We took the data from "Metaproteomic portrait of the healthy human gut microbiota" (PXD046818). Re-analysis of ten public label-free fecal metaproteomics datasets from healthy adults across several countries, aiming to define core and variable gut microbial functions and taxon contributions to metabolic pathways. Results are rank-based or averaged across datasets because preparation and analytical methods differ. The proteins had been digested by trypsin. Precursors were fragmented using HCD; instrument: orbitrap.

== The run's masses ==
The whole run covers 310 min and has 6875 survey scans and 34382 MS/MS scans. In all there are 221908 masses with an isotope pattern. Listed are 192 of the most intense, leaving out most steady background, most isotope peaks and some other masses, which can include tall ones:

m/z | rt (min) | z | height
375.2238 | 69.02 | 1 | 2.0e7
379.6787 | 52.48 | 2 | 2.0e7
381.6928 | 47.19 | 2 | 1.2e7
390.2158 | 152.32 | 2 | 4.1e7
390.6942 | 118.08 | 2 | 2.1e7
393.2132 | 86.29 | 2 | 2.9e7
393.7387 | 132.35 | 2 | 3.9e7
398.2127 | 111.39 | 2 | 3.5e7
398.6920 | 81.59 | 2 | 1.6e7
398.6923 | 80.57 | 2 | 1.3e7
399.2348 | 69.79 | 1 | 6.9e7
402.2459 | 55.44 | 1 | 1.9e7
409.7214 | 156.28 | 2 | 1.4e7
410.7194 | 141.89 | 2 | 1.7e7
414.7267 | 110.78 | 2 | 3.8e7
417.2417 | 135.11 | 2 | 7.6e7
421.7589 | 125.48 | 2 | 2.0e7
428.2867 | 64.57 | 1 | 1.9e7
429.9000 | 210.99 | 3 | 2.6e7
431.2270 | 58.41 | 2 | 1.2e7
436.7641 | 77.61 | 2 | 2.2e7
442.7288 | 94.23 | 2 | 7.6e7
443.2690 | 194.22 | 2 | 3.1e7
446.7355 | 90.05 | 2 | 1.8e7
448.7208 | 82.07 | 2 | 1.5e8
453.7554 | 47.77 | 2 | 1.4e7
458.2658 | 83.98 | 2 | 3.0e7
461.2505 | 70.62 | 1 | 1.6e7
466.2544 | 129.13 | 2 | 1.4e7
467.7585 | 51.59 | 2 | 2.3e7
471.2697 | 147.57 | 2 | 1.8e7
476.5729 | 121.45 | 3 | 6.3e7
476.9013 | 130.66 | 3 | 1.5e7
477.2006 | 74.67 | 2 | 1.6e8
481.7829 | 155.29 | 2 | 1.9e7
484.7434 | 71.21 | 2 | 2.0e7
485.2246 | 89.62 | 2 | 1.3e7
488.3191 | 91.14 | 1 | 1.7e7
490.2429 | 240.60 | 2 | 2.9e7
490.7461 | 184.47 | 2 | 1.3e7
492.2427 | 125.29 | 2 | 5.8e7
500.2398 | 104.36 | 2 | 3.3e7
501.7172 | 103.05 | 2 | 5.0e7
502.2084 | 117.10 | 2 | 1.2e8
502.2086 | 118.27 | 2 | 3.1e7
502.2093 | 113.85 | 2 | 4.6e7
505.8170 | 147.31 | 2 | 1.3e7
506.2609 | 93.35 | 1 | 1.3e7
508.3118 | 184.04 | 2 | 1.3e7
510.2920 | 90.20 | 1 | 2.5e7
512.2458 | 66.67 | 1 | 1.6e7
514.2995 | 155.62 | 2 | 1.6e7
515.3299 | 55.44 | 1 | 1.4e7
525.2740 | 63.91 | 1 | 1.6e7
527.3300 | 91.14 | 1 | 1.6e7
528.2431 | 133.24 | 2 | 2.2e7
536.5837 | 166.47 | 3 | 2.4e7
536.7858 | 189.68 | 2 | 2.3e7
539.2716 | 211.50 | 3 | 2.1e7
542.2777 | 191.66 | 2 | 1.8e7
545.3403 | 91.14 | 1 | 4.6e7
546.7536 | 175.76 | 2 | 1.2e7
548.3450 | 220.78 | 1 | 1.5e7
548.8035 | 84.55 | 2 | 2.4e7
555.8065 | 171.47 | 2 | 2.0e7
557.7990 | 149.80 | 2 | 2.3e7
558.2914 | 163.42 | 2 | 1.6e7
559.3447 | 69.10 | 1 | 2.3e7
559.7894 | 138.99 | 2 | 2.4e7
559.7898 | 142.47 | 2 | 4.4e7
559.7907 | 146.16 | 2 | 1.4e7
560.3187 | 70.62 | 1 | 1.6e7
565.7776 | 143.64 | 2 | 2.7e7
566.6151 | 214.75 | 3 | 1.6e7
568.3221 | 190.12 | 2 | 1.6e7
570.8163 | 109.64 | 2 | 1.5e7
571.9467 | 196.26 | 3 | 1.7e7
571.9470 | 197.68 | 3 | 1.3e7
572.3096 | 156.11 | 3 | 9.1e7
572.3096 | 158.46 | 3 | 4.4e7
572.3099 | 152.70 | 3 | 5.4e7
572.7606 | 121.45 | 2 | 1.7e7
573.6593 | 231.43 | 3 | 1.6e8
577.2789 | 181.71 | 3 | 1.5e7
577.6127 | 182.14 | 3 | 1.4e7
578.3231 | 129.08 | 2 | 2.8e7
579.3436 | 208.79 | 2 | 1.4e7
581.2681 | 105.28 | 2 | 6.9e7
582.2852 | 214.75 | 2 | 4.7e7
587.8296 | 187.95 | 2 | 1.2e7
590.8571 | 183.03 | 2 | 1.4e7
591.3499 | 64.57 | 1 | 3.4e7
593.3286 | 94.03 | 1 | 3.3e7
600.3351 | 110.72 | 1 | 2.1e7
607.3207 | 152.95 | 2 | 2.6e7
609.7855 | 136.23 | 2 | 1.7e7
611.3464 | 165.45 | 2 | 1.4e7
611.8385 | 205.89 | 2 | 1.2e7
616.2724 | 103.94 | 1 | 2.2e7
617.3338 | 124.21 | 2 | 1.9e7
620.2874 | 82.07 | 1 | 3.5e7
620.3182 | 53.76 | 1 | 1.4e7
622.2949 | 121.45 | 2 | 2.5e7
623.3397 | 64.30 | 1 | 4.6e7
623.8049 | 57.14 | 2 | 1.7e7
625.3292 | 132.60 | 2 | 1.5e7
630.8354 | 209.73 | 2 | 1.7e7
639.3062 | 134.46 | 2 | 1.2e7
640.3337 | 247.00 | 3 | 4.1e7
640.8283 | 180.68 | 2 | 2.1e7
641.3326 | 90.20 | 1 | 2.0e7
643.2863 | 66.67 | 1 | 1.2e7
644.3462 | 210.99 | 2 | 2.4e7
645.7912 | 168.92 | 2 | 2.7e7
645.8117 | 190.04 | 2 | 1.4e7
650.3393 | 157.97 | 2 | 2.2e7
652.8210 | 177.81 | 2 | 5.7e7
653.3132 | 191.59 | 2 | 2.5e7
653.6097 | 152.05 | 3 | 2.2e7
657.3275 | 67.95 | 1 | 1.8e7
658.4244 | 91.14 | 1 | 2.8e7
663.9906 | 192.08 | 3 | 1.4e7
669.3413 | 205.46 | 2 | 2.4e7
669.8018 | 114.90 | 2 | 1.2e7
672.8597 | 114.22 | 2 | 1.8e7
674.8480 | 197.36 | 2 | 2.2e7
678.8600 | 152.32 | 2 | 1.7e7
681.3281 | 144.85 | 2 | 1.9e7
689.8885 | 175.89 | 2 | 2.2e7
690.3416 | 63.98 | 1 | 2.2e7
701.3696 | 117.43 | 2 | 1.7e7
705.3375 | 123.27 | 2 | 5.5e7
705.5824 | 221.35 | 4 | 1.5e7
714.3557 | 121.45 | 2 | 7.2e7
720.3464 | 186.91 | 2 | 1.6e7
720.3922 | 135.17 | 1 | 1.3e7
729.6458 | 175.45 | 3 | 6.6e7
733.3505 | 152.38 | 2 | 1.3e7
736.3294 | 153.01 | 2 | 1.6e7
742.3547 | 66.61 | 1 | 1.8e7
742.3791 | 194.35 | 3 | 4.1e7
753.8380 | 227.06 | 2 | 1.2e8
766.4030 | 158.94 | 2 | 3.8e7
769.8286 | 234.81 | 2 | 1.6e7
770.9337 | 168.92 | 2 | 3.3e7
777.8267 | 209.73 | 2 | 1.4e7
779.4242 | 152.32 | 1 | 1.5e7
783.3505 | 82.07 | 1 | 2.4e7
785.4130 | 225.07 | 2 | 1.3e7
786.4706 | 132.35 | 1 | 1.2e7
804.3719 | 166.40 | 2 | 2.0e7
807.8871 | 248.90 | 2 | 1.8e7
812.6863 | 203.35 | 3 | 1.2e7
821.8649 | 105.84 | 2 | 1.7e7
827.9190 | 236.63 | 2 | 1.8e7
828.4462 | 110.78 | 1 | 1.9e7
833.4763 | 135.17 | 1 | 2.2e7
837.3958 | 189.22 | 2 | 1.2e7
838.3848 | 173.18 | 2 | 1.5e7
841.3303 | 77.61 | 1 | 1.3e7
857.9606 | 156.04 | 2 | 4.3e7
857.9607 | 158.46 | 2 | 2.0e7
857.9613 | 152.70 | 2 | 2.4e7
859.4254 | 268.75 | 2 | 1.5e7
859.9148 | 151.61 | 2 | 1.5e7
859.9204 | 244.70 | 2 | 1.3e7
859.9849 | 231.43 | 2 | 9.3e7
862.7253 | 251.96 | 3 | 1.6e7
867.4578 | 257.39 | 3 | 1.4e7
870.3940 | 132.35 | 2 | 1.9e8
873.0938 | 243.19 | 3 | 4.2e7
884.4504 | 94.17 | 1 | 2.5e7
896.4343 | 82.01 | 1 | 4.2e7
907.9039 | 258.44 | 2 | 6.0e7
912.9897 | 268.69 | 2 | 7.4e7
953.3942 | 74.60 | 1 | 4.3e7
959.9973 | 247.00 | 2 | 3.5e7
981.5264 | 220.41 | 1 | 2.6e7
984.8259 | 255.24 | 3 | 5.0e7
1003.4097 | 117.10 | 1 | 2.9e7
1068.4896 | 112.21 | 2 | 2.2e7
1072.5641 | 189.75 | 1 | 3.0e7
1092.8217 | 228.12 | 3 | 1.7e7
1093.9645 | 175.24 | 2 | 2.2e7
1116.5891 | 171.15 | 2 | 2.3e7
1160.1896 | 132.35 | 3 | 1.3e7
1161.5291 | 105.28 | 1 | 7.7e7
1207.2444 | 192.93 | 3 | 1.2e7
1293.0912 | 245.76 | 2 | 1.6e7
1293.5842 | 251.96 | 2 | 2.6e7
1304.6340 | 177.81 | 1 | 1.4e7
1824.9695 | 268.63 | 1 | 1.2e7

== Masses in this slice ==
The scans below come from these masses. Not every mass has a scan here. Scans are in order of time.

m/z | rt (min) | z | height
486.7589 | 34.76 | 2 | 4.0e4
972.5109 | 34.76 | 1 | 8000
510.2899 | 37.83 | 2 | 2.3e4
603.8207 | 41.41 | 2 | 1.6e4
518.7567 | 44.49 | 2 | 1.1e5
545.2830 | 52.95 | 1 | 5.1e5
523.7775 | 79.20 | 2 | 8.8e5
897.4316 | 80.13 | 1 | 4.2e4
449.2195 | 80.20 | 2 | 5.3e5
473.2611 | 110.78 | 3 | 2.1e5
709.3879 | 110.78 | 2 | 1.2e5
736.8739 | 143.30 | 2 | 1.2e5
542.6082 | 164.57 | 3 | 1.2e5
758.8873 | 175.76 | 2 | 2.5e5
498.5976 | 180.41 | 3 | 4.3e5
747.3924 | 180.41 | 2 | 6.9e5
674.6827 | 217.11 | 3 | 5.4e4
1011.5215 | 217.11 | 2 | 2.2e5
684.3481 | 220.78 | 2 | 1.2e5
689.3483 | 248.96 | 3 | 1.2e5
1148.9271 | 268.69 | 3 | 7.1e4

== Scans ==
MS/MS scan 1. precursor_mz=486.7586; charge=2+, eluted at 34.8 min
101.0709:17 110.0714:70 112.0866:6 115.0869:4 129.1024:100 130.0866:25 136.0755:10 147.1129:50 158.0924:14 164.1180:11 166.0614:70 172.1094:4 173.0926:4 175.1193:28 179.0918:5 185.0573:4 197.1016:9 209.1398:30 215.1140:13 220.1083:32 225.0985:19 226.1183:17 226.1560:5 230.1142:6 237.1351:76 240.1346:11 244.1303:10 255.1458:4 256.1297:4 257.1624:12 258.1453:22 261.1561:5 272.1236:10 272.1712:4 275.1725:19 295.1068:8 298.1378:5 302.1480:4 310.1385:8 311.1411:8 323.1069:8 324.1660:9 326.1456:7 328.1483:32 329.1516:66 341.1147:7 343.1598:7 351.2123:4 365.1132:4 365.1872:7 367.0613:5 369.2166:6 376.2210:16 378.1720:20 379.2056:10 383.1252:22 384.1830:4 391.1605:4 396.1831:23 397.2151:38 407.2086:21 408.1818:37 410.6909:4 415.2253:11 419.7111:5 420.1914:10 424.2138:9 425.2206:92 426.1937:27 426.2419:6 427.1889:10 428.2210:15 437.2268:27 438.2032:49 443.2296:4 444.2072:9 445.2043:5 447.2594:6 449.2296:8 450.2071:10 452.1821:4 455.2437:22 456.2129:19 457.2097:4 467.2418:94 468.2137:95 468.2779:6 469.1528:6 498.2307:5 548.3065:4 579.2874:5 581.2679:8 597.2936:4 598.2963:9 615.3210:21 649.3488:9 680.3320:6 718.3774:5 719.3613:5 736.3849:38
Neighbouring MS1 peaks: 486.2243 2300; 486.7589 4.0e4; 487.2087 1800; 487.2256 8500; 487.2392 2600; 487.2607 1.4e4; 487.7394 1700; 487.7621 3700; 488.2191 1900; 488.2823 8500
Labelled peaks: 101.0709 [imm. Q]; 110.0714 [imm. H]; 129.1024 [y1-H2O]; 130.0866 [y1-NH3]; 147.1129 [y1]; 209.1398 [a2]; 237.1351 [b2]; 257.1624 [y2-H2O]; 258.1453 [y2-NH3]; 275.1725 [y2]; 324.1660 [b3]; 326.1456 [internal HST]; 376.2210 [y3]; 407.2086 [b4-H2O]; 425.2206 [b4]; 428.2210 [y8-H2O^2+]; 437.2268 [y8^2+]; 447.2594 [y4]; 548.3065 [y5]; 579.2874 [b6-H2O]; 597.2936 [b6]; 649.3488 [y6]; 680.3320 [b7-H2O]; 718.3774 [y7-H2O]; 719.3613 [y7-NH3]; 736.3849 [y7]
Candidate: VHSTTATQK, very high

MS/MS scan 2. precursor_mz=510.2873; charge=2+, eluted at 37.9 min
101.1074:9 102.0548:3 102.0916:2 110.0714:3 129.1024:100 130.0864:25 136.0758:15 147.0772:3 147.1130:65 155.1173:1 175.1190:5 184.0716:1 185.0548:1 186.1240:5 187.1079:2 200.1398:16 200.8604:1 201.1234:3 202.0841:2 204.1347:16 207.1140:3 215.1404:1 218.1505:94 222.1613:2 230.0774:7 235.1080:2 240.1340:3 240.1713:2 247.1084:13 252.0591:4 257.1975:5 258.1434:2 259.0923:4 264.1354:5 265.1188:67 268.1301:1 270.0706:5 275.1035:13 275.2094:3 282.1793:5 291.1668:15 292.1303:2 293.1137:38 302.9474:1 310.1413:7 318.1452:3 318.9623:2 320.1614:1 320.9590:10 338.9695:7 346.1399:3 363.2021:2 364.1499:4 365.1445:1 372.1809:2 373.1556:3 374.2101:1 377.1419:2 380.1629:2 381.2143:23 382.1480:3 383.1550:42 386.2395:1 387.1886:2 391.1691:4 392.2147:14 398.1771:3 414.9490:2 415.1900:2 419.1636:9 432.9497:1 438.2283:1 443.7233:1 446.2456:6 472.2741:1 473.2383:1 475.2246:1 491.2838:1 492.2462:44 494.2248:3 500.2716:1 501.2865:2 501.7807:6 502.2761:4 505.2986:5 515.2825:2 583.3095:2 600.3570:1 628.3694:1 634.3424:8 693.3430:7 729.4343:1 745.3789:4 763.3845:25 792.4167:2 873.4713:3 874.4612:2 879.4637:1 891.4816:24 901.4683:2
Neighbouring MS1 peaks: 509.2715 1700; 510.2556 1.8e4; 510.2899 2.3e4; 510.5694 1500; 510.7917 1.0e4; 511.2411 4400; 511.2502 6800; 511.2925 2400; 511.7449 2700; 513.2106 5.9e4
Labelled peaks: 101.1074 [a1]; 102.0548 [imm. E]; 129.1024 [y1-H2O]; 130.0864 [y1-NH3]; 147.1130 [y1]; 186.1240 [y2-H2O]; 187.1079 [y2-NH3]; 204.1347 [y2]; 240.1713 [b2-NH3]; 257.1975 [b2]; 258.1434 [b4^2+]; 291.1668 [y3]; 386.2395 [b3]; 387.1886 [internal KEE]; 392.2147 [y4]; 446.2456 [y8^2+]; 500.2716 [internal KEEI]; 501.2865 [precursor-H2O^2+]; 501.7807 [precursor-NH3^2+]; 505.2986 [y5]; 515.2825 [b4]; 628.3694 [b5]; 634.3424 [y6]; 745.3789 [y7-H2O]; 763.3845 [y7]; 873.4713 [b8]; 874.4612 [y8-NH3]; 891.4816 [y8]
Candidate: KKEEITSGK, high

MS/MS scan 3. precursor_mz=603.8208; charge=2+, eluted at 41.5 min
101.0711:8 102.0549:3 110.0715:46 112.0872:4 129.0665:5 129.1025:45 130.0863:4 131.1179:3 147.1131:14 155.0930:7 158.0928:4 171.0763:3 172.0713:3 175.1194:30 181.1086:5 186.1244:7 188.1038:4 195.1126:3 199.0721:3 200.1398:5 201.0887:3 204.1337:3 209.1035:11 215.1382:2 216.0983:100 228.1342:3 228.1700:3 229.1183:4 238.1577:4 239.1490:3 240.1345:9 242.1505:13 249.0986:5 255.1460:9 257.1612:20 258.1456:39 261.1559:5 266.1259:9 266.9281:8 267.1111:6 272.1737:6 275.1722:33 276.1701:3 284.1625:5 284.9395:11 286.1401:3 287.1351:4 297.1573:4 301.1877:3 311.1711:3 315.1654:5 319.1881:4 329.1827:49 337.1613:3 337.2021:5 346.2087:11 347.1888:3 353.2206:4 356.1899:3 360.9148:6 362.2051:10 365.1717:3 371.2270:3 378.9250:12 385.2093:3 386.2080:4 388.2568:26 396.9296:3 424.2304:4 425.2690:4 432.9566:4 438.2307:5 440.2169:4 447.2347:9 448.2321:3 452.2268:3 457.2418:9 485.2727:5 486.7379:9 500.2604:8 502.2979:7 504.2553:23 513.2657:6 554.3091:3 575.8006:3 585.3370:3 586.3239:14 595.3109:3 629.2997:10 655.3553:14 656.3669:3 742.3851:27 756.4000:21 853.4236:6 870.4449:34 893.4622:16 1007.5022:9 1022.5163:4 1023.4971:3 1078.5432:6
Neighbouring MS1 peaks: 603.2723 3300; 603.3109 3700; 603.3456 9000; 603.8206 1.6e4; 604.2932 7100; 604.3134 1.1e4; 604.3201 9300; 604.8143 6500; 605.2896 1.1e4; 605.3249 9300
Labelled peaks: 101.0711 [imm. Q]; 102.0549 [imm. E]; 110.0715 [imm. H]; 112.0872 [imm. R-NH3]; 158.0928 [y1-NH3]; 175.1194 [y1]; 200.1398 [b2]; 255.1460 [y2-NH3]; 272.1737 [y2]; 319.1881 [b3-H2O]; 337.1613 [internal AHQ]; 337.2021 [b3]; 448.2321 [b4-NH3]; 500.2604 [y4]; 504.2553 [y8^2+]; 595.3109 [precursor-NH3^2+]; 629.2997 [y5]; 742.3851 [y6]; 853.4236 [y7-NH3]; 870.4449 [y7]; 1007.5022 [y8]; 1078.5432 [y9]
Candidate: KAHQIENNPR, very high

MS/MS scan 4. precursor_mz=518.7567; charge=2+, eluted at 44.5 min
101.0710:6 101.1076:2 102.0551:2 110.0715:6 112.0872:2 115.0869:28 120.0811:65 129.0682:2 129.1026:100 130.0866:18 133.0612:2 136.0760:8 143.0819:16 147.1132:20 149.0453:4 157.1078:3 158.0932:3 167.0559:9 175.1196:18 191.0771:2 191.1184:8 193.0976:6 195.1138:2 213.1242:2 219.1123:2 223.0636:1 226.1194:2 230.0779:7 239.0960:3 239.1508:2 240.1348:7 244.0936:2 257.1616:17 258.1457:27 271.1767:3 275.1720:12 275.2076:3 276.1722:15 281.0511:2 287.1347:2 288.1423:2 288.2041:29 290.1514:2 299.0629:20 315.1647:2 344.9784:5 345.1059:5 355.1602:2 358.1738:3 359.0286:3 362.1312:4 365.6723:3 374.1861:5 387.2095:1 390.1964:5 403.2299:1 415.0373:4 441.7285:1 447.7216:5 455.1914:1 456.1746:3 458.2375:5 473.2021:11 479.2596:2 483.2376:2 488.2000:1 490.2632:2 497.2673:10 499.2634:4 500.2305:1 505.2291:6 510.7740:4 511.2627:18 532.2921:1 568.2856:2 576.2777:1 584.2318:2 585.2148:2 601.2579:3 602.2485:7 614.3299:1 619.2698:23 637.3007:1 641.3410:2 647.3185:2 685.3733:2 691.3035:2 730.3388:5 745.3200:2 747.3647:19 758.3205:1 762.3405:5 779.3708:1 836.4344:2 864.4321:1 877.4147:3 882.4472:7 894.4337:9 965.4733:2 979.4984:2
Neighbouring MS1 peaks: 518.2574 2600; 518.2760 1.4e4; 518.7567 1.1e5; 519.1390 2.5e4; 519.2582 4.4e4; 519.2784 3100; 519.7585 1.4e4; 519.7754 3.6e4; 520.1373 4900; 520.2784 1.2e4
Labelled peaks: 101.0710 [imm. Q]; 101.1076 [imm. K]; 115.0869 [a2]; 120.0811 [imm. F]; 129.1026 [y1-H2O]; 130.0866 [y1-NH3]; 143.0819 [b2]; 147.1132 [y1]; 191.1184 [internal AF-CO]; 219.1123 [internal AF]; 230.0779 [internal ND]; 244.0936 [internal DQ]; 257.1616 [y2-H2O]; 258.1457 [y2-NH3]; 275.1720 [y2]; 276.1722 [internal FK]; 290.1514 [b3]; 345.1059 [internal NDD]; 358.1738 [internal KND]; 365.6723 [y6-NH3^2+]; 374.1861 [y6^2+]; 390.1964 [y3]; 447.7216 [y7^2+]; 473.2021 [internal KNDD]; 483.2376 [y8^2+]; 488.2000 [y4-NH3]; 505.2291 [y4]; 532.2921 [b5]; 601.2579 [y5-H2O]; 602.2485 [y5-NH3]; 619.2698 [y5]; 647.3185 [b6]; 730.3388 [y6-NH3]; 745.3200 [b7-NH3]; 747.3647 [y6]; 762.3405 [b7]; 877.4147 [y7-NH3]; 894.4337 [y7]; 965.4733 [y8]
Candidate: AAFKNDDQK, very high

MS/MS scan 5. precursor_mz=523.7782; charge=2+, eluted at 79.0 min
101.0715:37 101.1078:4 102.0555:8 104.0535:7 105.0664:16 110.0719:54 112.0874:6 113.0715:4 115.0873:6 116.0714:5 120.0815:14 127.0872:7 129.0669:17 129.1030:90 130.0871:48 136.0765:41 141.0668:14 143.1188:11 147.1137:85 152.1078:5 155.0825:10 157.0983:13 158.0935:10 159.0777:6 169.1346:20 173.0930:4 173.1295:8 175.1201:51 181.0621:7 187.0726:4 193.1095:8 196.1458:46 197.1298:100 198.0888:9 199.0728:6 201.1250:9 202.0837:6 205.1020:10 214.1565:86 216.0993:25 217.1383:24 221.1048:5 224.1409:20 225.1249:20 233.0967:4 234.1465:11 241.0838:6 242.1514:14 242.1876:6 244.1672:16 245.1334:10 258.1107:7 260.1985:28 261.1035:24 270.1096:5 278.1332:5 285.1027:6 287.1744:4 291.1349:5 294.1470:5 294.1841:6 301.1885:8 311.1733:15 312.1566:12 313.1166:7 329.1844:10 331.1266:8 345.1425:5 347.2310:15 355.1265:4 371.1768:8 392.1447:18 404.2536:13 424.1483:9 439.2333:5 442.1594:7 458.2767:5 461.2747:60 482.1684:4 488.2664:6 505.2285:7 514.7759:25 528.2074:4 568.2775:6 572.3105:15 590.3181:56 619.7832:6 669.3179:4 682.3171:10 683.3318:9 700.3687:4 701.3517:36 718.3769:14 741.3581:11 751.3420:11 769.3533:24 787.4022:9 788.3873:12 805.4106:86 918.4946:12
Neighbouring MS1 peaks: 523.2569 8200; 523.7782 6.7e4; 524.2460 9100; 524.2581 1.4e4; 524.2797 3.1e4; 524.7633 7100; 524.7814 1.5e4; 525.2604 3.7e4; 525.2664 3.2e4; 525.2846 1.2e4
Labelled peaks: 101.0715 [a1]; 101.1078 [imm. K]; 102.0555 [imm. E]; 129.1030 [y1-H2O]; 130.0871 [y1-NH3]; 147.1137 [y1]; 159.0777 [internal EG-CO]; 173.1295 [internal LS-CO]; 187.0726 [internal EG]; 198.0888 [internal SQ-H2O]; 201.1250 [internal LS]; 202.0837 [internal GGS]; 214.1565 [a2]; 216.0993 [internal SQ]; 224.1409 [b2-H2O]; 225.1249 [b2-NH3]; 242.1514 [b2]; 242.1876 [y2-H2O]; 258.1107 [internal QE]; 260.1985 [y2]; 301.1885 [a3]; 311.1733 [b3-H2O]; 312.1566 [b3-NH3]; 329.1844 [b3]; 331.1266 [internal EGGS]; 345.1425 [internal SQE]; 347.2310 [y3]; 404.2536 [y4]; 439.2333 [b4-H2O]; 461.2747 [y5]; 514.7759 [precursor-H2O^2+]; 568.2775 [b5-H2O]; 572.3105 [y6-H2O]; 590.3181 [y6]; 682.3171 [b7-H2O]; 700.3687 [y7-H2O]; 701.3517 [y7-NH3]; 718.3769 [y7]; 769.3533 [b8-H2O]; 787.4022 [y8-H2O]; 788.3873 [y8-NH3]; 805.4106 [y8]; 918.4946 [y9]
Candidate: QLSQEGGSLK, very high

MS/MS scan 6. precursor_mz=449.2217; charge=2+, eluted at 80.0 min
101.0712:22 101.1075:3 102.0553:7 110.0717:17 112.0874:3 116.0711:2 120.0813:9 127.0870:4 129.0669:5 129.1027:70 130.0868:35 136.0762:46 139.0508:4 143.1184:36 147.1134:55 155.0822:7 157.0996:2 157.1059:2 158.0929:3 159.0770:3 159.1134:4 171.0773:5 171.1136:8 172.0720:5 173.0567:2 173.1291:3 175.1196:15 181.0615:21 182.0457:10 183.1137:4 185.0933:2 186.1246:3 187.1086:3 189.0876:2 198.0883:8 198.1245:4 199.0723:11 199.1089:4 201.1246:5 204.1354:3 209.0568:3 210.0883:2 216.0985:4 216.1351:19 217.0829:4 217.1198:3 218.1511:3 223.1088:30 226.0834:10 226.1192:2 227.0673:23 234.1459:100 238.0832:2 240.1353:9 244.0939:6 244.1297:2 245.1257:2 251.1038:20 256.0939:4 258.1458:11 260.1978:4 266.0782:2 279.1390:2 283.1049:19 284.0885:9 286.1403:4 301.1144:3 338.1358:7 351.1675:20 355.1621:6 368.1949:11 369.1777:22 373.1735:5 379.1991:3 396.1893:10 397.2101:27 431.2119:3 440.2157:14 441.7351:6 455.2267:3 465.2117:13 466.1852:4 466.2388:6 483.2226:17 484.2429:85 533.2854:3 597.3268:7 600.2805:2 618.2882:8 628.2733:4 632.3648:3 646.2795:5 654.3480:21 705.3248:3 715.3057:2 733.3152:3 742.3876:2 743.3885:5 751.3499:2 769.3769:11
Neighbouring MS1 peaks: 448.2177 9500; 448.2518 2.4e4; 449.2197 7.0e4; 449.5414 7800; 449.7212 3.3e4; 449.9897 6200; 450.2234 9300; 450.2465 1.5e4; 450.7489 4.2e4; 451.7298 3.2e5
Labelled peaks: 101.0712 [a1]; 101.1075 [imm. K]; 129.1027 [y1-H2O]; 130.0868 [y1-NH3]; 136.0762 [imm. Y]; 143.1184 [internal GI-CO]; 147.1134 [y1]; 171.1136 [internal GI]; 173.0567 [internal N(+0.98)G]; 173.1291 [internal IS-CO]; 183.1137 [internal IS-H2O]; 201.1246 [internal IS]; 216.0985 [a2]; 216.1351 [y2-H2O]; 217.1198 [y2-NH3]; 223.1088 [internal SY-CO]; 226.0834 [b2-H2O]; 227.0673 [b2-NH3]; 234.1459 [y2]; 240.1353 [internal GIS-H2O]; 244.0939 [b2]; 251.1038 [internal SY]; 258.1458 [internal GIS]; 283.1049 [b3-H2O]; 284.0885 [b3-NH3]; 286.1403 [internal N(+0.98)GI]; 301.1144 [b3]; 338.1358 [internal SYS]; 373.1735 [internal N(+0.98)GIS]; 379.1991 [y3-H2O]; 396.1893 [b4-H2O]; 397.2101 [y3]; 440.2157 [precursor-H2O^2+]; 483.2226 [b5-H2O]; 484.2429 [y4]; 597.3268 [y5]; 646.2795 [b6-H2O]; 654.3480 [y6]; 733.3152 [b7-H2O]; 769.3769 [y7]
Candidate: QN(+0.98)GISYSK, very high

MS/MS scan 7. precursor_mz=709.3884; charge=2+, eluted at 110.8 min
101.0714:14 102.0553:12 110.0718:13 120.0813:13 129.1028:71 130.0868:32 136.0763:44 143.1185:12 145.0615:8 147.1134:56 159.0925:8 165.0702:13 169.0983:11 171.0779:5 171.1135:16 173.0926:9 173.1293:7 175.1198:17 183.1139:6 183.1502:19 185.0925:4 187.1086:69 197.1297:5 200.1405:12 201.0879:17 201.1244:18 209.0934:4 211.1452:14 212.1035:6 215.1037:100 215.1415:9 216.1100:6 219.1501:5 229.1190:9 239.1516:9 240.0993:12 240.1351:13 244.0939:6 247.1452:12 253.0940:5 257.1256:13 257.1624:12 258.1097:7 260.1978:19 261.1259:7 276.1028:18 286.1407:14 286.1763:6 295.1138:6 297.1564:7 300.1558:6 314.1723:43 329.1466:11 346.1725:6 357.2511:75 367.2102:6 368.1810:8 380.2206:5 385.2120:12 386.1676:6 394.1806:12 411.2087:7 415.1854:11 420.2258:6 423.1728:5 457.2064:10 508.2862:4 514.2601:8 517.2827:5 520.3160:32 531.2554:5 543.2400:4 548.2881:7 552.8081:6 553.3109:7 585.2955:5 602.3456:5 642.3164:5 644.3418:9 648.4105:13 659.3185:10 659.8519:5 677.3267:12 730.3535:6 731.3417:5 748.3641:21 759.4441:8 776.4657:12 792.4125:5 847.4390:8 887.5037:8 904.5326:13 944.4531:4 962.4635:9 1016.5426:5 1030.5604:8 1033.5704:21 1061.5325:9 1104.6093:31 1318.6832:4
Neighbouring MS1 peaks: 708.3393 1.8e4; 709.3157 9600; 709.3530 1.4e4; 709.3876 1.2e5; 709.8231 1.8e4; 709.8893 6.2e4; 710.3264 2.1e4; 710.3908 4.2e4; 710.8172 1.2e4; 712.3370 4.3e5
Labelled peaks: 101.0714 [imm. Q]; 102.0553 [imm. E]; 129.1028 [y1-H2O]; 130.0868 [y1-NH3]; 136.0763 [imm. Y]; 143.1185 [internal VA-CO]; 147.1134 [y1]; 171.1135 [internal VA]; 173.0926 [internal AE-CO]; 183.1502 [internal PL-CO]; 187.1086 [a2]; 201.0879 [internal AE]; 211.1452 [internal PL]; 215.1037 [b2]; 240.0993 [internal EQ-H2O]; 257.1256 [internal QQ]; 257.1624 [internal QK]; 258.1097 [internal EQ]; 260.1978 [y2]; 261.1259 [internal YP]; 286.1407 [internal DVA]; 286.1763 [a3]; 300.1558 [internal VAE]; 314.1723 [b3]; 329.1466 [internal AEQ]; 357.2511 [y3]; 380.2206 [y6-NH3^2+]; 385.2120 [b4]; 386.1676 [internal EQQ]; 415.1854 [internal DVAE]; 420.2258 [internal QKY]; 457.2064 [internal AEQQ]; 508.2862 [y8-H2O^2+]; 514.2601 [internal EQQK]; 517.2827 [y8^2+]; 520.3160 [y4]; 548.2881 [internal QQKY]; 552.8081 [y9^2+]; 553.3109 [y9^2+ isotope]; 602.3456 [y10^2+]; 642.3164 [b6]; 648.4105 [y5]; 659.8519 [y11^2+]; 759.4441 [y6-NH3]; 776.4657 [y6]; 887.5037 [y7-NH3]; 904.5326 [y7]; 1016.5426 [y8-NH3]; 1033.5704 [y8]; 1061.5325 [b9]; 1104.6093 [y9]
Candidate: VDVAEQQKYPLK, very high

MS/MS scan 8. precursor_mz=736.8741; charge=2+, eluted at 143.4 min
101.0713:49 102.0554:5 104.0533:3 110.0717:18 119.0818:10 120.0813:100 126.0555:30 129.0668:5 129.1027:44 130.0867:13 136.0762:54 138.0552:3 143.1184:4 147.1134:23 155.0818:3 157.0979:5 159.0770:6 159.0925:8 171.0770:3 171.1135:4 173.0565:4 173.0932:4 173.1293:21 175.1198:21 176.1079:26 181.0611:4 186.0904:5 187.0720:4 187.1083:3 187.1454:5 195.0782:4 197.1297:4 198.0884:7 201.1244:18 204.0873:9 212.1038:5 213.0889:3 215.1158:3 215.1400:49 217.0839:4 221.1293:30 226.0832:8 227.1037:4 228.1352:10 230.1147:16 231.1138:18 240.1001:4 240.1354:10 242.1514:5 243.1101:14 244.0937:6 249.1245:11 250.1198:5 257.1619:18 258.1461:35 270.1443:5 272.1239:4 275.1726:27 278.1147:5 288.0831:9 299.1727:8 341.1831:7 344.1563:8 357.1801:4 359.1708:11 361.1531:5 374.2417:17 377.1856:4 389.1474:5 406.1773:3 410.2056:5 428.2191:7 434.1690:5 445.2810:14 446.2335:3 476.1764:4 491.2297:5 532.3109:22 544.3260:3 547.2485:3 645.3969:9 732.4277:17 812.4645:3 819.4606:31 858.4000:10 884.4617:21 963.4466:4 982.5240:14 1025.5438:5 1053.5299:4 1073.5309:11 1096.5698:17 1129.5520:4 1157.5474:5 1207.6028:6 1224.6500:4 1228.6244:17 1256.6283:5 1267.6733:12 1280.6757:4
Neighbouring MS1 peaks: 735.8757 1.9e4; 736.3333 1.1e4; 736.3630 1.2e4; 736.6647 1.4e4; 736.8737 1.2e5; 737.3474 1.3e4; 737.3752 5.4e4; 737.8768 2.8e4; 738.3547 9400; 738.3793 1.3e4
Labelled peaks: 101.0713 [imm. Q]; 120.0813 [imm. F]; 129.1027 [y1-H2O]; 130.0867 [y1-NH3]; 136.0762 [imm. Y]; 143.1184 [internal AV-CO]; 147.1134 [y1]; 159.0770 [internal SA]; 171.1135 [internal AV]; 173.1293 [internal SL-CO]; 201.1244 [internal SL]; 212.1038 [internal TQ-H2O]; 215.1158 [internal QN-CO]; 221.1293 [a2]; 228.1352 [internal VQ]; 230.1147 [internal TQ]; 231.1138 [b2-H2O]; 243.1101 [internal QN]; 249.1245 [b2]; 250.1198 [internal NY-CO]; 257.1619 [y2-H2O]; 258.1461 [y2-NH3]; 275.1726 [y2]; 278.1147 [internal NY]; 299.1727 [internal AVQ]; 344.1563 [internal TQN]; 359.1708 [b3-H2O]; 374.2417 [y3]; 377.1856 [b3]; 406.1773 [internal QNY]; 445.2810 [y4]; 491.2297 [b4]; 532.3109 [y5]; 645.3969 [y6]; 732.4277 [y7]; 819.4606 [y8]; 982.5240 [y9]; 1096.5698 [y10]; 1207.6028 [y11-NH3]
Candidate: FTQNYSSLSAVQK, very high

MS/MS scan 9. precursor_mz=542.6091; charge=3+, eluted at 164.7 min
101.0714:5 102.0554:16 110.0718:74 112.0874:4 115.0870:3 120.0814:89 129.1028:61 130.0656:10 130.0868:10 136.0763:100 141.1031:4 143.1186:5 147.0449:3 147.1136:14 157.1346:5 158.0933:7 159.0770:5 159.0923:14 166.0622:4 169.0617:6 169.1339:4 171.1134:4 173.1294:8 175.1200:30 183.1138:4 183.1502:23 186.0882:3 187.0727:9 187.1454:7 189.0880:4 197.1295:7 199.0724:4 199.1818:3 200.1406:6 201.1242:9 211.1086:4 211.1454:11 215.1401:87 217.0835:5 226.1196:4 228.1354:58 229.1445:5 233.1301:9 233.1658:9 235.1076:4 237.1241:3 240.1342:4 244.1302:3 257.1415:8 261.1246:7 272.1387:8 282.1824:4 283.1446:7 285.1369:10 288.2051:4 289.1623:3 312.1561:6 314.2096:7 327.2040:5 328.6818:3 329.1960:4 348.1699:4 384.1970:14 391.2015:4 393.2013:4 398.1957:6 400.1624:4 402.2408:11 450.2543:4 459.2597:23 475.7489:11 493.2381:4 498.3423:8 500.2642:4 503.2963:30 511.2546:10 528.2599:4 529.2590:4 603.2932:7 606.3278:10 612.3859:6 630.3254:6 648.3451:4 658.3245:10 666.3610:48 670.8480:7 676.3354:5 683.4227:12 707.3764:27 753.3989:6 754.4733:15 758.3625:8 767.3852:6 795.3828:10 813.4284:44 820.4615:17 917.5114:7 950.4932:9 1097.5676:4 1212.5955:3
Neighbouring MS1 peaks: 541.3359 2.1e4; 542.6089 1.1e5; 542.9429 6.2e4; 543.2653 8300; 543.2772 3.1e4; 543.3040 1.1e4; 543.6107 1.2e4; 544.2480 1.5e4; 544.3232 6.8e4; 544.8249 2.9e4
Labelled peaks: 102.0554 [a1]; 110.0718 [imm. H]; 112.0874 [imm. R-NH3]; 120.0814 [imm. F]; 136.0763 [imm. Y]; 158.0933 [y1-NH3]; 159.0770 [a2]; 169.0617 [b2-H2O]; 175.1200 [y1]; 187.0727 [b2]; 187.1454 [internal TL-CO]; 197.1295 [internal TL-H2O]; 200.1406 [internal LN-CO]; 215.1401 [internal TL]; 228.1354 [internal LN]; 244.1302 [internal KD]; 257.1415 [internal FH-CO]; 272.1387 [y2-NH3]; 285.1369 [internal FH]; 289.1623 [y2]; 391.2015 [internal KDF]; 398.1957 [b7-H2O^2+]; 400.1624 [internal DFH]; 402.2408 [y3]; 475.7489 [y7^2+]; 503.2963 [y4]; 511.2546 [b5-H2O]; 528.2599 [internal KDFH]; 529.2590 [b5]; 648.3451 [y5-H2O]; 658.3245 [b6-H2O]; 666.3610 [y5]; 670.8480 [y10^2+]; 676.3354 [b6]; 795.3828 [b7-H2O]; 813.4284 [y6]; 950.4932 [y7]; 1097.5676 [y8]; 1212.5955 [y9]
Candidate: EGVKDFHFYTLNR, very high

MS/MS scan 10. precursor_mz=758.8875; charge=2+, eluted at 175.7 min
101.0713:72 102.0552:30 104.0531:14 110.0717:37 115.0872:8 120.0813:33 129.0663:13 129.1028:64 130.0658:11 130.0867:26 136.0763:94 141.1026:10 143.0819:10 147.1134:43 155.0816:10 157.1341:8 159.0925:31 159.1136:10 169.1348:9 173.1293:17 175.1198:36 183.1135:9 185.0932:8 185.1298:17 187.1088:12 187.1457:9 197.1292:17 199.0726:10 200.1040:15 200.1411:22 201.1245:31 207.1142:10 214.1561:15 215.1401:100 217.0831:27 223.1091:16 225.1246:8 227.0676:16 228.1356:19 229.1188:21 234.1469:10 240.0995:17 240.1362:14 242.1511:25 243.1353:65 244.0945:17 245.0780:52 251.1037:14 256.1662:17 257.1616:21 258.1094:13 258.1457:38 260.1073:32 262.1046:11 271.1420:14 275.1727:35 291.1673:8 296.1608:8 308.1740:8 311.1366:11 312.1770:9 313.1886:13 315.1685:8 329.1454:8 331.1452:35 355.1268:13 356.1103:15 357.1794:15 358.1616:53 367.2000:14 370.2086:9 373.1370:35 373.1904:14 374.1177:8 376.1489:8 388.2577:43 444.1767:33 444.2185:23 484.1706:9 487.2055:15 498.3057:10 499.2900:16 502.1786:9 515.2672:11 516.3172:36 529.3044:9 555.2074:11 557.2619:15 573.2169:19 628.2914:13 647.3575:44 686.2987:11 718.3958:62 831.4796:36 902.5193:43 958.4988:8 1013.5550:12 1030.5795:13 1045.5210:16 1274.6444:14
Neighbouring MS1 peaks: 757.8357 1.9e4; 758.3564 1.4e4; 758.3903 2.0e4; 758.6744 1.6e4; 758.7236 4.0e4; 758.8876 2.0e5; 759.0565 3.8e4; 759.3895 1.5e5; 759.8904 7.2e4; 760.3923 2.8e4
Labelled peaks: 101.0713 [imm. Q]; 102.0552 [imm. E]; 104.0531 [imm. M]; 129.1028 [y1-H2O]; 130.0867 [y1-NH3]; 147.1134 [y1]; 215.1401 [a2]; 225.1246 [b2-H2O]; 243.1353 [b2]; 256.1662 [internal ALA]; 257.1616 [y2-H2O]; 258.1457 [y2-NH3]; 275.1727 [y2]; 311.1366 [internal EQA-H2O]; 313.1886 [internal QAL]; 329.1454 [internal EQA]; 331.1452 [internal AMQ]; 355.1268 [internal DEQ-H2O]; 358.1616 [b3]; 370.2086 [internal QLQ]; 373.1370 [internal DEQ]; 373.1904 [internal MQL]; 388.2577 [y3]; 444.1767 [internal DEQA]; 487.2055 [b4]; 498.3057 [y4-H2O]; 499.2900 [y4-NH3]; 502.1786 [internal EDEQ]; 516.3172 [y4]; 647.3575 [y5]; 686.2987 [b6]; 718.3958 [y6]; 831.4796 [y7]; 902.5193 [y8]; 1013.5550 [y9-NH3]; 1030.5795 [y9]; 1274.6444 [y11]
Candidate: IEDEQALAMQLQK, very high

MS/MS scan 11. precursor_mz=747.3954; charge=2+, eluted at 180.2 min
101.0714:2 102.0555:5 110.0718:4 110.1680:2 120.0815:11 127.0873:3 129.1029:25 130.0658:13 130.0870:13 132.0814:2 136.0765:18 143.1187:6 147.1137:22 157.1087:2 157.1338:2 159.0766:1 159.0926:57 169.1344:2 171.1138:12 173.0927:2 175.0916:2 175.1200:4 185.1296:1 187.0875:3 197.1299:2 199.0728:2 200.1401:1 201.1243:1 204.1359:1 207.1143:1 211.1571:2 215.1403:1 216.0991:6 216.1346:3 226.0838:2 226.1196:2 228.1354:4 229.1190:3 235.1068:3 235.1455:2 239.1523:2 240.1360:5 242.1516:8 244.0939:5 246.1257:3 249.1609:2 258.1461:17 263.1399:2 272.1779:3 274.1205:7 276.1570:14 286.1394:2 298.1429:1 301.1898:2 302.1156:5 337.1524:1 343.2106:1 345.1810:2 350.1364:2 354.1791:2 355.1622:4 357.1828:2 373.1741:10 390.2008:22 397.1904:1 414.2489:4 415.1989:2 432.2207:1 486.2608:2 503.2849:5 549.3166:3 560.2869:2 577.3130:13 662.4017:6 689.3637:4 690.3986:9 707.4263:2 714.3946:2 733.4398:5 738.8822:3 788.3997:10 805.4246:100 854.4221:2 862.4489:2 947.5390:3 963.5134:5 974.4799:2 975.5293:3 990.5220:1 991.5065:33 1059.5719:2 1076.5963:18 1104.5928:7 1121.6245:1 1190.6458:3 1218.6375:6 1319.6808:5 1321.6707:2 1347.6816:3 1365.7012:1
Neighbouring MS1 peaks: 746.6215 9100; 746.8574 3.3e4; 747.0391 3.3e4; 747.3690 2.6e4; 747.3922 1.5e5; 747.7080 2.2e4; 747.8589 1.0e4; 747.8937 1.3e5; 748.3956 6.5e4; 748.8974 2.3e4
Labelled peaks: 102.0555 [imm. E]; 129.1029 [y1-H2O]; 130.0870 [y1-NH3]; 136.0765 [imm. Y]; 147.1137 [y1]; 159.0766 [internal SA]; 159.0926 [imm. W]; 200.1401 [internal IN-CO]; 201.1243 [internal ID-CO]; 216.0991 [internal NE-CO]; 226.0838 [internal NE-H2O]; 228.1354 [internal IN]; 229.1190 [internal ID]; 239.1523 [b2-NH3]; 244.0939 [internal NE]; 258.1461 [y2-H2O]; 274.1205 [internal DW-CO]; 276.1570 [y2]; 302.1156 [internal DW]; 343.2106 [b3]; 373.1741 [y3-NH3]; 390.2008 [y3]; 414.2489 [b4]; 415.1989 [internal IDW]; 486.2608 [y4-NH3]; 503.2849 [y4]; 549.3166 [a5]; 560.2869 [b5-NH3]; 577.3130 [b5]; 662.4017 [a6]; 689.3637 [y5]; 690.3986 [b6]; 738.8822 [precursor-NH3^2+]; 788.3997 [b7-NH3]; 805.4246 [b7]; 963.5134 [a8]; 974.4799 [b8-NH3]; 991.5065 [b8]; 1076.5963 [a9]; 1104.5928 [b9]; 1190.6458 [a10]; 1218.6375 [b10]; 1319.6808 [y11-H2O]; 1347.6816 [b11]
Candidate: RVSAYIDWINEK, very high

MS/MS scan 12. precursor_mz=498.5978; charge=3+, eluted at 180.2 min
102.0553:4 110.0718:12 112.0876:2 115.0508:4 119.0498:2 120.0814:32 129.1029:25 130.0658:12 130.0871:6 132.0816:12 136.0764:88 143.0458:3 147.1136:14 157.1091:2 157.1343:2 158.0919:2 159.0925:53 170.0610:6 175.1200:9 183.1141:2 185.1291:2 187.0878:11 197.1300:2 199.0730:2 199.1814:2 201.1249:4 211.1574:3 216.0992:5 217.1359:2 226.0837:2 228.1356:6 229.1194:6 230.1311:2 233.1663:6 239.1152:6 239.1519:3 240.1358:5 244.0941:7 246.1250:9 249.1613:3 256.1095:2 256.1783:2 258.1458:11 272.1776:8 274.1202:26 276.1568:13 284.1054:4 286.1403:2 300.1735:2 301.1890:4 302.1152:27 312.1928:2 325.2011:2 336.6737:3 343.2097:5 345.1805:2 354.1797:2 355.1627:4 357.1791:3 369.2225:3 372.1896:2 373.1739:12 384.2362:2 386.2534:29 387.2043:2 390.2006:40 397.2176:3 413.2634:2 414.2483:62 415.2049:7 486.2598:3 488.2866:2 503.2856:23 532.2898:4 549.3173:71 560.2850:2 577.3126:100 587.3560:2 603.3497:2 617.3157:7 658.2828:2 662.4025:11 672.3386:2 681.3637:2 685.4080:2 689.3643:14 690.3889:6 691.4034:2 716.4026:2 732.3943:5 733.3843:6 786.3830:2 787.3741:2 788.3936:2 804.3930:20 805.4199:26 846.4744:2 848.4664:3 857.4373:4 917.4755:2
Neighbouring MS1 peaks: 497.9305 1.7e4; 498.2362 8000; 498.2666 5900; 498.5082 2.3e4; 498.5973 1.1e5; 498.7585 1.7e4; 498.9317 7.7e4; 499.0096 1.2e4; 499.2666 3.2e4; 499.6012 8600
Same neutral mass as scan 11, at another charge and at about the same time. The peaks in common include scan 11's b4, b5, b7, y1, y2, y3, y4 and y5.
Labelled peaks: 102.0553 [imm. E]; 112.0876 [imm. R-NH3]; 120.0814 [b2-NH3^2+]; 129.1029 [y1-H2O]; 130.0871 [y1-NH3]; 136.0764 [imm. Y]; 147.1136 [y1]; 159.0925 [imm. W]; 187.0878 [y3-NH3^2+]; 201.1249 [internal ID-CO]; 216.0992 [internal NE-CO]; 226.0837 [internal NE-H2O]; 228.1356 [internal IN]; 229.1194 [internal ID]; 239.1519 [b2-NH3]; 244.0941 [internal NE]; 256.1783 [b2]; 258.1458 [y2-H2O]; 272.1776 [internal WI-CO]; 274.1202 [internal DW-CO]; 276.1568 [y2]; 300.1735 [internal WI]; 302.1152 [internal DW]; 325.2011 [b3-H2O]; 336.6737 [y5-NH3^2+]; 343.2097 [b3]; 357.1791 [internal INE]; 372.1896 [y3-H2O]; 373.1739 [y3-NH3]; 386.2534 [a4]; 390.2006 [y3]; 397.2176 [b4-NH3]; 414.2483 [b4]; 486.2598 [y4-NH3]; 503.2856 [y4]; 549.3173 [a5]; 560.2850 [b5-NH3]; 577.3126 [b5]; 672.3386 [y5-NH3]; 689.3643 [y5]; 786.3830 [y6-H2O]; 788.3936 [b7-NH3]; 804.3930 [y6]; 805.4199 [b7]; 917.4755 [y7]
Candidate: RVSAYIDWINEK, very high

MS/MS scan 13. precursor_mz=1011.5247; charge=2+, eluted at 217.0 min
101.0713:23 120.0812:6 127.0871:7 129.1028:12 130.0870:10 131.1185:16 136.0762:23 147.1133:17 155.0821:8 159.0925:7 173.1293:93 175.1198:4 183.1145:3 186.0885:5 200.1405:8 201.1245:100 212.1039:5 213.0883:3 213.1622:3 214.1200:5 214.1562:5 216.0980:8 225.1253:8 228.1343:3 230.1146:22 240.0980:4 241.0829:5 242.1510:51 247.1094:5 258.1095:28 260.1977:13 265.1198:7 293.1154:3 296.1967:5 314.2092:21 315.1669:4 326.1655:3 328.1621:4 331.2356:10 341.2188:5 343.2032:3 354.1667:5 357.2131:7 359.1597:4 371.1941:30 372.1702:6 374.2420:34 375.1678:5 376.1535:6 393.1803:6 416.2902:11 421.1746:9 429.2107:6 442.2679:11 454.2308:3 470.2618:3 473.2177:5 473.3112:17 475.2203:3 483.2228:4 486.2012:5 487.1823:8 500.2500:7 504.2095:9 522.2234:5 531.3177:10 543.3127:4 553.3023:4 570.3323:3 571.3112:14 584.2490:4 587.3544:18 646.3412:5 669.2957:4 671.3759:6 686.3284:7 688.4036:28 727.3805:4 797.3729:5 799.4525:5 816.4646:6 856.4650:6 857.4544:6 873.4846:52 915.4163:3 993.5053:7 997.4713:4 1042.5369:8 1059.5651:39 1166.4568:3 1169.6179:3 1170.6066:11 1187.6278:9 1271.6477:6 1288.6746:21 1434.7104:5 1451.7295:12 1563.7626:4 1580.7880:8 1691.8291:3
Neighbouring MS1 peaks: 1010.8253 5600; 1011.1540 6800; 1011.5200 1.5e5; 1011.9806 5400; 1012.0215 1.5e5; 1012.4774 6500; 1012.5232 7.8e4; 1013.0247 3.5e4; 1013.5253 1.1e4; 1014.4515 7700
Labelled peaks: 101.0713 [imm. Q]; 129.1028 [y1-H2O]; 130.0870 [y1-NH3]; 136.0762 [imm. Y]; 147.1133 [y1]; 159.0925 [imm. W]; 173.1293 [a2]; 183.1145 [b2-H2O]; 186.0885 [internal GQ]; 200.1405 [internal NL-CO]; 201.1245 [b2]; 212.1039 [internal TQ-H2O]; 213.1622 [internal VL]; 214.1200 [internal NV]; 214.1562 [internal LQ-CO]; 216.0980 [internal TN]; 228.1343 [internal NL]; 230.1146 [internal TQ]; 240.0980 [internal QE-H2O]; 242.1510 [internal LQ]; 247.1094 [internal YT-H2O]; 258.1095 [internal QE]; 260.1977 [y2]; 265.1198 [internal YT]; 293.1154 [internal EY]; 296.1967 [b3-H2O]; 314.2092 [b3]; 315.1669 [internal TNV]; 328.1621 [internal NVN]; 341.2188 [internal VLQ]; 357.2131 [y3-NH3]; 371.1941 [internal LQE]; 372.1702 [internal QWG]; 374.2420 [y3]; 375.1678 [internal YTQ-H2O]; 393.1803 [internal YTQ]; 421.1746 [internal QEY]; 429.2107 [internal TNVN]; 442.2679 [b4]; 470.2618 [internal VLQE]; 473.2177 [internal TQWG]; 473.3112 [y4]; 522.2234 [internal QEYT]; 543.3127 [a5]; 553.3023 [b5-H2O]; 570.3323 [y5-NH3]; 571.3112 [b5]; 587.3544 [y5]; 671.3759 [y6-NH3]; 688.4036 [y6]; 816.4646 [y7]; 856.4650 [y8-NH3]; 873.4846 [y8]; 1042.5369 [y9-NH3]; 1059.5651 [y9]; 1169.6179 [y10-H2O]; 1170.6066 [y10-NH3]; 1187.6278 [y10]; 1271.6477 [y11-NH3]; 1288.6746 [y11]; 1434.7104 [y12-NH3]; 1451.7295 [y12]; 1563.7626 [y13-NH3]; 1580.7880 [y13]
Candidate: TVLQEYTQWGQTNVNLK, very high

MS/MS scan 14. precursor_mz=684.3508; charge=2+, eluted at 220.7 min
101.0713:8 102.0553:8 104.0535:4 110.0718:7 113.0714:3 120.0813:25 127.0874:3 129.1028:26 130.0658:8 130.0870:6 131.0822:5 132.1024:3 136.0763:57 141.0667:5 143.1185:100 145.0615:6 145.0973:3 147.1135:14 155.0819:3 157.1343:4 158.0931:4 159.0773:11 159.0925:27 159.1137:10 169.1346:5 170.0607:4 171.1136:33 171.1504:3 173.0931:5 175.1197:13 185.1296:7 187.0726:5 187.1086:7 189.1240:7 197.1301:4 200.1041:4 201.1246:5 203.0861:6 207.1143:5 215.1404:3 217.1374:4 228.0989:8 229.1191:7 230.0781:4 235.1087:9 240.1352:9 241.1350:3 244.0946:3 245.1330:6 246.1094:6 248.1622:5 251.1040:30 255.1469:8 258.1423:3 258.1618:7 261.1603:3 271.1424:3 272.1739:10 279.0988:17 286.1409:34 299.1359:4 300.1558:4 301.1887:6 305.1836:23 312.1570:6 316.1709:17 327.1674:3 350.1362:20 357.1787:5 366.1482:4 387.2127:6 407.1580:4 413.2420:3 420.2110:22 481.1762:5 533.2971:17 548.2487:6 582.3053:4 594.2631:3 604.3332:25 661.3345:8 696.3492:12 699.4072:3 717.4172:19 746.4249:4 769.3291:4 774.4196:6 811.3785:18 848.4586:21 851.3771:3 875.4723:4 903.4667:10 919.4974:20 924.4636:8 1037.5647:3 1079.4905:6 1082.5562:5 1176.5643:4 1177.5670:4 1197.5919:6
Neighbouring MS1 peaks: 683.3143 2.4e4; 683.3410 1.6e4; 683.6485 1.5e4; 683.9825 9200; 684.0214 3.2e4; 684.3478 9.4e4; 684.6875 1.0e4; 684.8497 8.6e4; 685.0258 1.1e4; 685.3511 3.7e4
Labelled peaks: 104.0535 [imm. M]; 129.1028 [y1-H2O]; 130.0870 [y1-NH3]; 131.0822 [internal GT-CO]; 136.0763 [imm. Y]; 141.0667 [internal GT-H2O]; 143.1185 [a2]; 147.1135 [y1]; 157.1343 [internal LA-CO]; 159.0773 [internal GT]; 171.1136 [b2]; 185.1296 [internal LA]; 201.1246 [internal ID-CO]; 203.0861 [internal AM]; 207.1143 [internal YA-CO]; 217.1374 [internal ML-CO]; 229.1191 [internal ID]; 235.1087 [internal YA]; 245.1330 [internal ML]; 248.1622 [y2]; 251.1040 [internal DY-CO]; 279.0988 [internal DY]; 286.1409 [b3]; 300.1558 [internal ALD]; 305.1836 [y3]; 316.1709 [internal AML]; 350.1362 [internal DYA]; 357.1787 [internal ALDG]; 366.1482 [internal YAM]; 413.2420 [internal LALD]; 420.2110 [y4]; 481.1762 [internal DYAM]; 533.2971 [y5]; 604.3332 [y6]; 699.4072 [y7-H2O]; 717.4172 [y7]; 848.4586 [y8]; 919.4974 [y9]; 1082.5562 [y10]; 1197.5919 [y11]
Candidate: GIDYAMLALDGTK, very high

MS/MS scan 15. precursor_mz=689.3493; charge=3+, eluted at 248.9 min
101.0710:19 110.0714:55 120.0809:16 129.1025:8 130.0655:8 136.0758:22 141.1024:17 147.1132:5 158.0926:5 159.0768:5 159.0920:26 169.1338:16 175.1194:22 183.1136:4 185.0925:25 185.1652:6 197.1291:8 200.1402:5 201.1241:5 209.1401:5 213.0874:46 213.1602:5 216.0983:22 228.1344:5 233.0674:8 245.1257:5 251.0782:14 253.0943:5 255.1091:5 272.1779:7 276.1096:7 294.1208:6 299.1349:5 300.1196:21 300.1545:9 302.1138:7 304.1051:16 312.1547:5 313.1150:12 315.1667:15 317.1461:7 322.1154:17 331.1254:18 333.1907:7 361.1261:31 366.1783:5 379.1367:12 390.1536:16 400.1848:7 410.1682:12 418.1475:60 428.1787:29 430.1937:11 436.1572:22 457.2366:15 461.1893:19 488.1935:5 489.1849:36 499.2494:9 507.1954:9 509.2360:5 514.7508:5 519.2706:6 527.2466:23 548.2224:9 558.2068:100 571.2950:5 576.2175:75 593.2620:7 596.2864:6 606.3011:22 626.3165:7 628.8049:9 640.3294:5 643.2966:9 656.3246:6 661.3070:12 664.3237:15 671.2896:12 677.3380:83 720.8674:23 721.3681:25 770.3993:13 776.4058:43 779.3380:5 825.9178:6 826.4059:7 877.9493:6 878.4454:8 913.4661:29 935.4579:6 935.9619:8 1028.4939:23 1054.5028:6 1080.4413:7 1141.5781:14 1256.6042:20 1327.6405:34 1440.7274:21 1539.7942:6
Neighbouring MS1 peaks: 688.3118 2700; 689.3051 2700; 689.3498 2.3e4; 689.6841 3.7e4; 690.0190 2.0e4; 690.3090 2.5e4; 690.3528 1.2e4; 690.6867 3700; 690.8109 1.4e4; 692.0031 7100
Labelled peaks: 101.0710 [imm. Q]; 110.0714 [imm. H]; 158.0926 [y1-NH3]; 159.0920 [imm. W]; 169.1338 [a2]; 175.1194 [y1]; 197.1291 [b2]; 245.1257 [y2-NH3]; 300.1196 [internal PDS]; 300.1545 [internal LAD]; 312.1547 [b3]; 313.1150 [internal DSQ-H2O]; 315.1667 [internal SQV]; 331.1254 [internal DSQ]; 333.1907 [y3]; 366.1783 [internal LDH]; 428.1787 [internal PDSQ]; 430.1937 [internal DSQV]; 457.2366 [y8^2+]; 499.2494 [a5]; 509.2360 [b5-H2O]; 514.7508 [y9^2+]; 519.2706 [y4]; 527.2466 [b5]; 571.2950 [y10^2+]; 606.3011 [y5]; 626.3165 [b6]; 628.8049 [y11^2+]; 640.3294 [internal PDSQVL]; 656.3246 [y18^3+]; 664.3237 [y12^2+]; 677.3380 [y6]; 720.8674 [y13^2+]; 721.3681 [y13^2+ isotope]; 770.3993 [y14^2+]; 776.4058 [y7]; 825.9178 [y15-NH3^2+]; 877.9493 [y16^2+]; 878.4454 [y16^2+ isotope]; 913.4661 [y8]; 935.4579 [y17^2+]; 935.9619 [y17^2+ isotope]; 1028.4939 [y9]; 1141.5781 [y10]; 1256.6042 [y11]; 1327.6405 [y12]; 1440.7274 [y13]; 1539.7942 [y14]
Candidate: VPDSQVLADLDHVASWASR, very high

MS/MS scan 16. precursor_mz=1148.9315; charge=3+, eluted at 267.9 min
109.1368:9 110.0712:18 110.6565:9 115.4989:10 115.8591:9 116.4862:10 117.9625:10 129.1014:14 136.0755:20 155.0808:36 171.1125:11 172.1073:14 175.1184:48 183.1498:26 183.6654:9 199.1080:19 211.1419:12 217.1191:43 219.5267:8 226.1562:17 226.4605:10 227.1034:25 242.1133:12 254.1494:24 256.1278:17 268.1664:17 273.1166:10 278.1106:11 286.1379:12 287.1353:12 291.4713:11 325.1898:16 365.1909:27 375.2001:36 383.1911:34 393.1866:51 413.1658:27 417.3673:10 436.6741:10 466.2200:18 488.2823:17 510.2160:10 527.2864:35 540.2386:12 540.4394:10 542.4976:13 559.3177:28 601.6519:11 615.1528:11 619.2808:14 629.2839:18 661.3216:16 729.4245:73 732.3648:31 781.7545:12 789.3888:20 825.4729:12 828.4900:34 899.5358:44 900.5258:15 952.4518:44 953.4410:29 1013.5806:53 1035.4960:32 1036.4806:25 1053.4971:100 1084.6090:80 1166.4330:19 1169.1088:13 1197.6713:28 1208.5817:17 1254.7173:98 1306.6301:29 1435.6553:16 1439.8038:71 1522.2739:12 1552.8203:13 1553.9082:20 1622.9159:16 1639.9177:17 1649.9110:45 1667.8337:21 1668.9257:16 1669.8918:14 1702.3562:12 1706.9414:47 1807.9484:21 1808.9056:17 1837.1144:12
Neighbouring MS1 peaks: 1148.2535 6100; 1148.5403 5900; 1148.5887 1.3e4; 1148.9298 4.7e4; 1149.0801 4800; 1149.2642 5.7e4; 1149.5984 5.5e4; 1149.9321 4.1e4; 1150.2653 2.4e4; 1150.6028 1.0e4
Labelled peaks: 110.0712 [imm. H]; 136.0755 [imm. Y]; 155.0808 [internal PG]; 171.1125 [a2]; 175.1184 [y1]; 183.1498 [internal PL-CO]; 199.1080 [b2]; 211.1419 [internal PL]; 227.1034 [internal PE]; 254.1494 [internal PGV]; 256.1278 [b3]; 268.1664 [internal GPL]; 286.1379 [internal GVE]; 287.1353 [y2-NH3]; 365.1909 [a4]; 375.2001 [y3]; 383.1911 [internal PGVE]; 393.1866 [b4]; 488.2823 [y4]; 559.3177 [y5]; 619.2808 [b6]; 661.3216 [internal PEIGYT]; 729.4245 [y7]; 732.3648 [b7]; 789.3888 [b8]; 825.4729 [y17^2+]; 828.4900 [y8]; 899.5358 [y9]; 952.4518 [b9]; 1013.5806 [y10]; 1035.4960 [b10-H2O]; 1053.4971 [b10]; 1084.6090 [y11]; 1254.7173 [y13]; 1306.6301 [b13]; 1439.8038 [y15]; 1649.9110 [y17]; 1706.9414 [y18]
Candidate: TPGHPEIGYTPGVETTTGPLGQGLANAVGLAIAER, very high

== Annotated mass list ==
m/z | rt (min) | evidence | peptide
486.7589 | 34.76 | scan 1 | VHSTTATQK
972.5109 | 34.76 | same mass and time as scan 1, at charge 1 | VHSTTATQK
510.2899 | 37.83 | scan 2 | KKEEITSGK
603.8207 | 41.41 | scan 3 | KAHQIENNPR
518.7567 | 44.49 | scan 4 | AAFKNDDQK
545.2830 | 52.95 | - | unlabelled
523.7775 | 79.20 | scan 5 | QLSQEGGSLK
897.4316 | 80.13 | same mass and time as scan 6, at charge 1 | QN(+0.98)GISYSK
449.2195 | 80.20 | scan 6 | QN(+0.98)GISYSK
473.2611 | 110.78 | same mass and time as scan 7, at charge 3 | VDVAEQQKYPLK
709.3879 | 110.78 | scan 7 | VDVAEQQKYPLK
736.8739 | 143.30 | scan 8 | FTQNYSSLSAVQK
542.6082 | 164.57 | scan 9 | EGVKDFHFYTLNR
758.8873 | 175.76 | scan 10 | IEDEQALAMQLQK
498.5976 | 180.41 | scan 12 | RVSAYIDWINEK
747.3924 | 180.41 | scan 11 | RVSAYIDWINEK
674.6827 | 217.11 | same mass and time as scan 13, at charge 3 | TVLQEYTQWGQTNVNLK
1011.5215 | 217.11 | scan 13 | TVLQEYTQWGQTNVNLK
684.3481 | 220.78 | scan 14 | GIDYAMLALDGTK
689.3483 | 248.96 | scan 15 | VPDSQVLADLDHVASWASR
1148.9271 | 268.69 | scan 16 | TPGHPEIGYTPGVETTTGPLGQGLANAVGLAIAER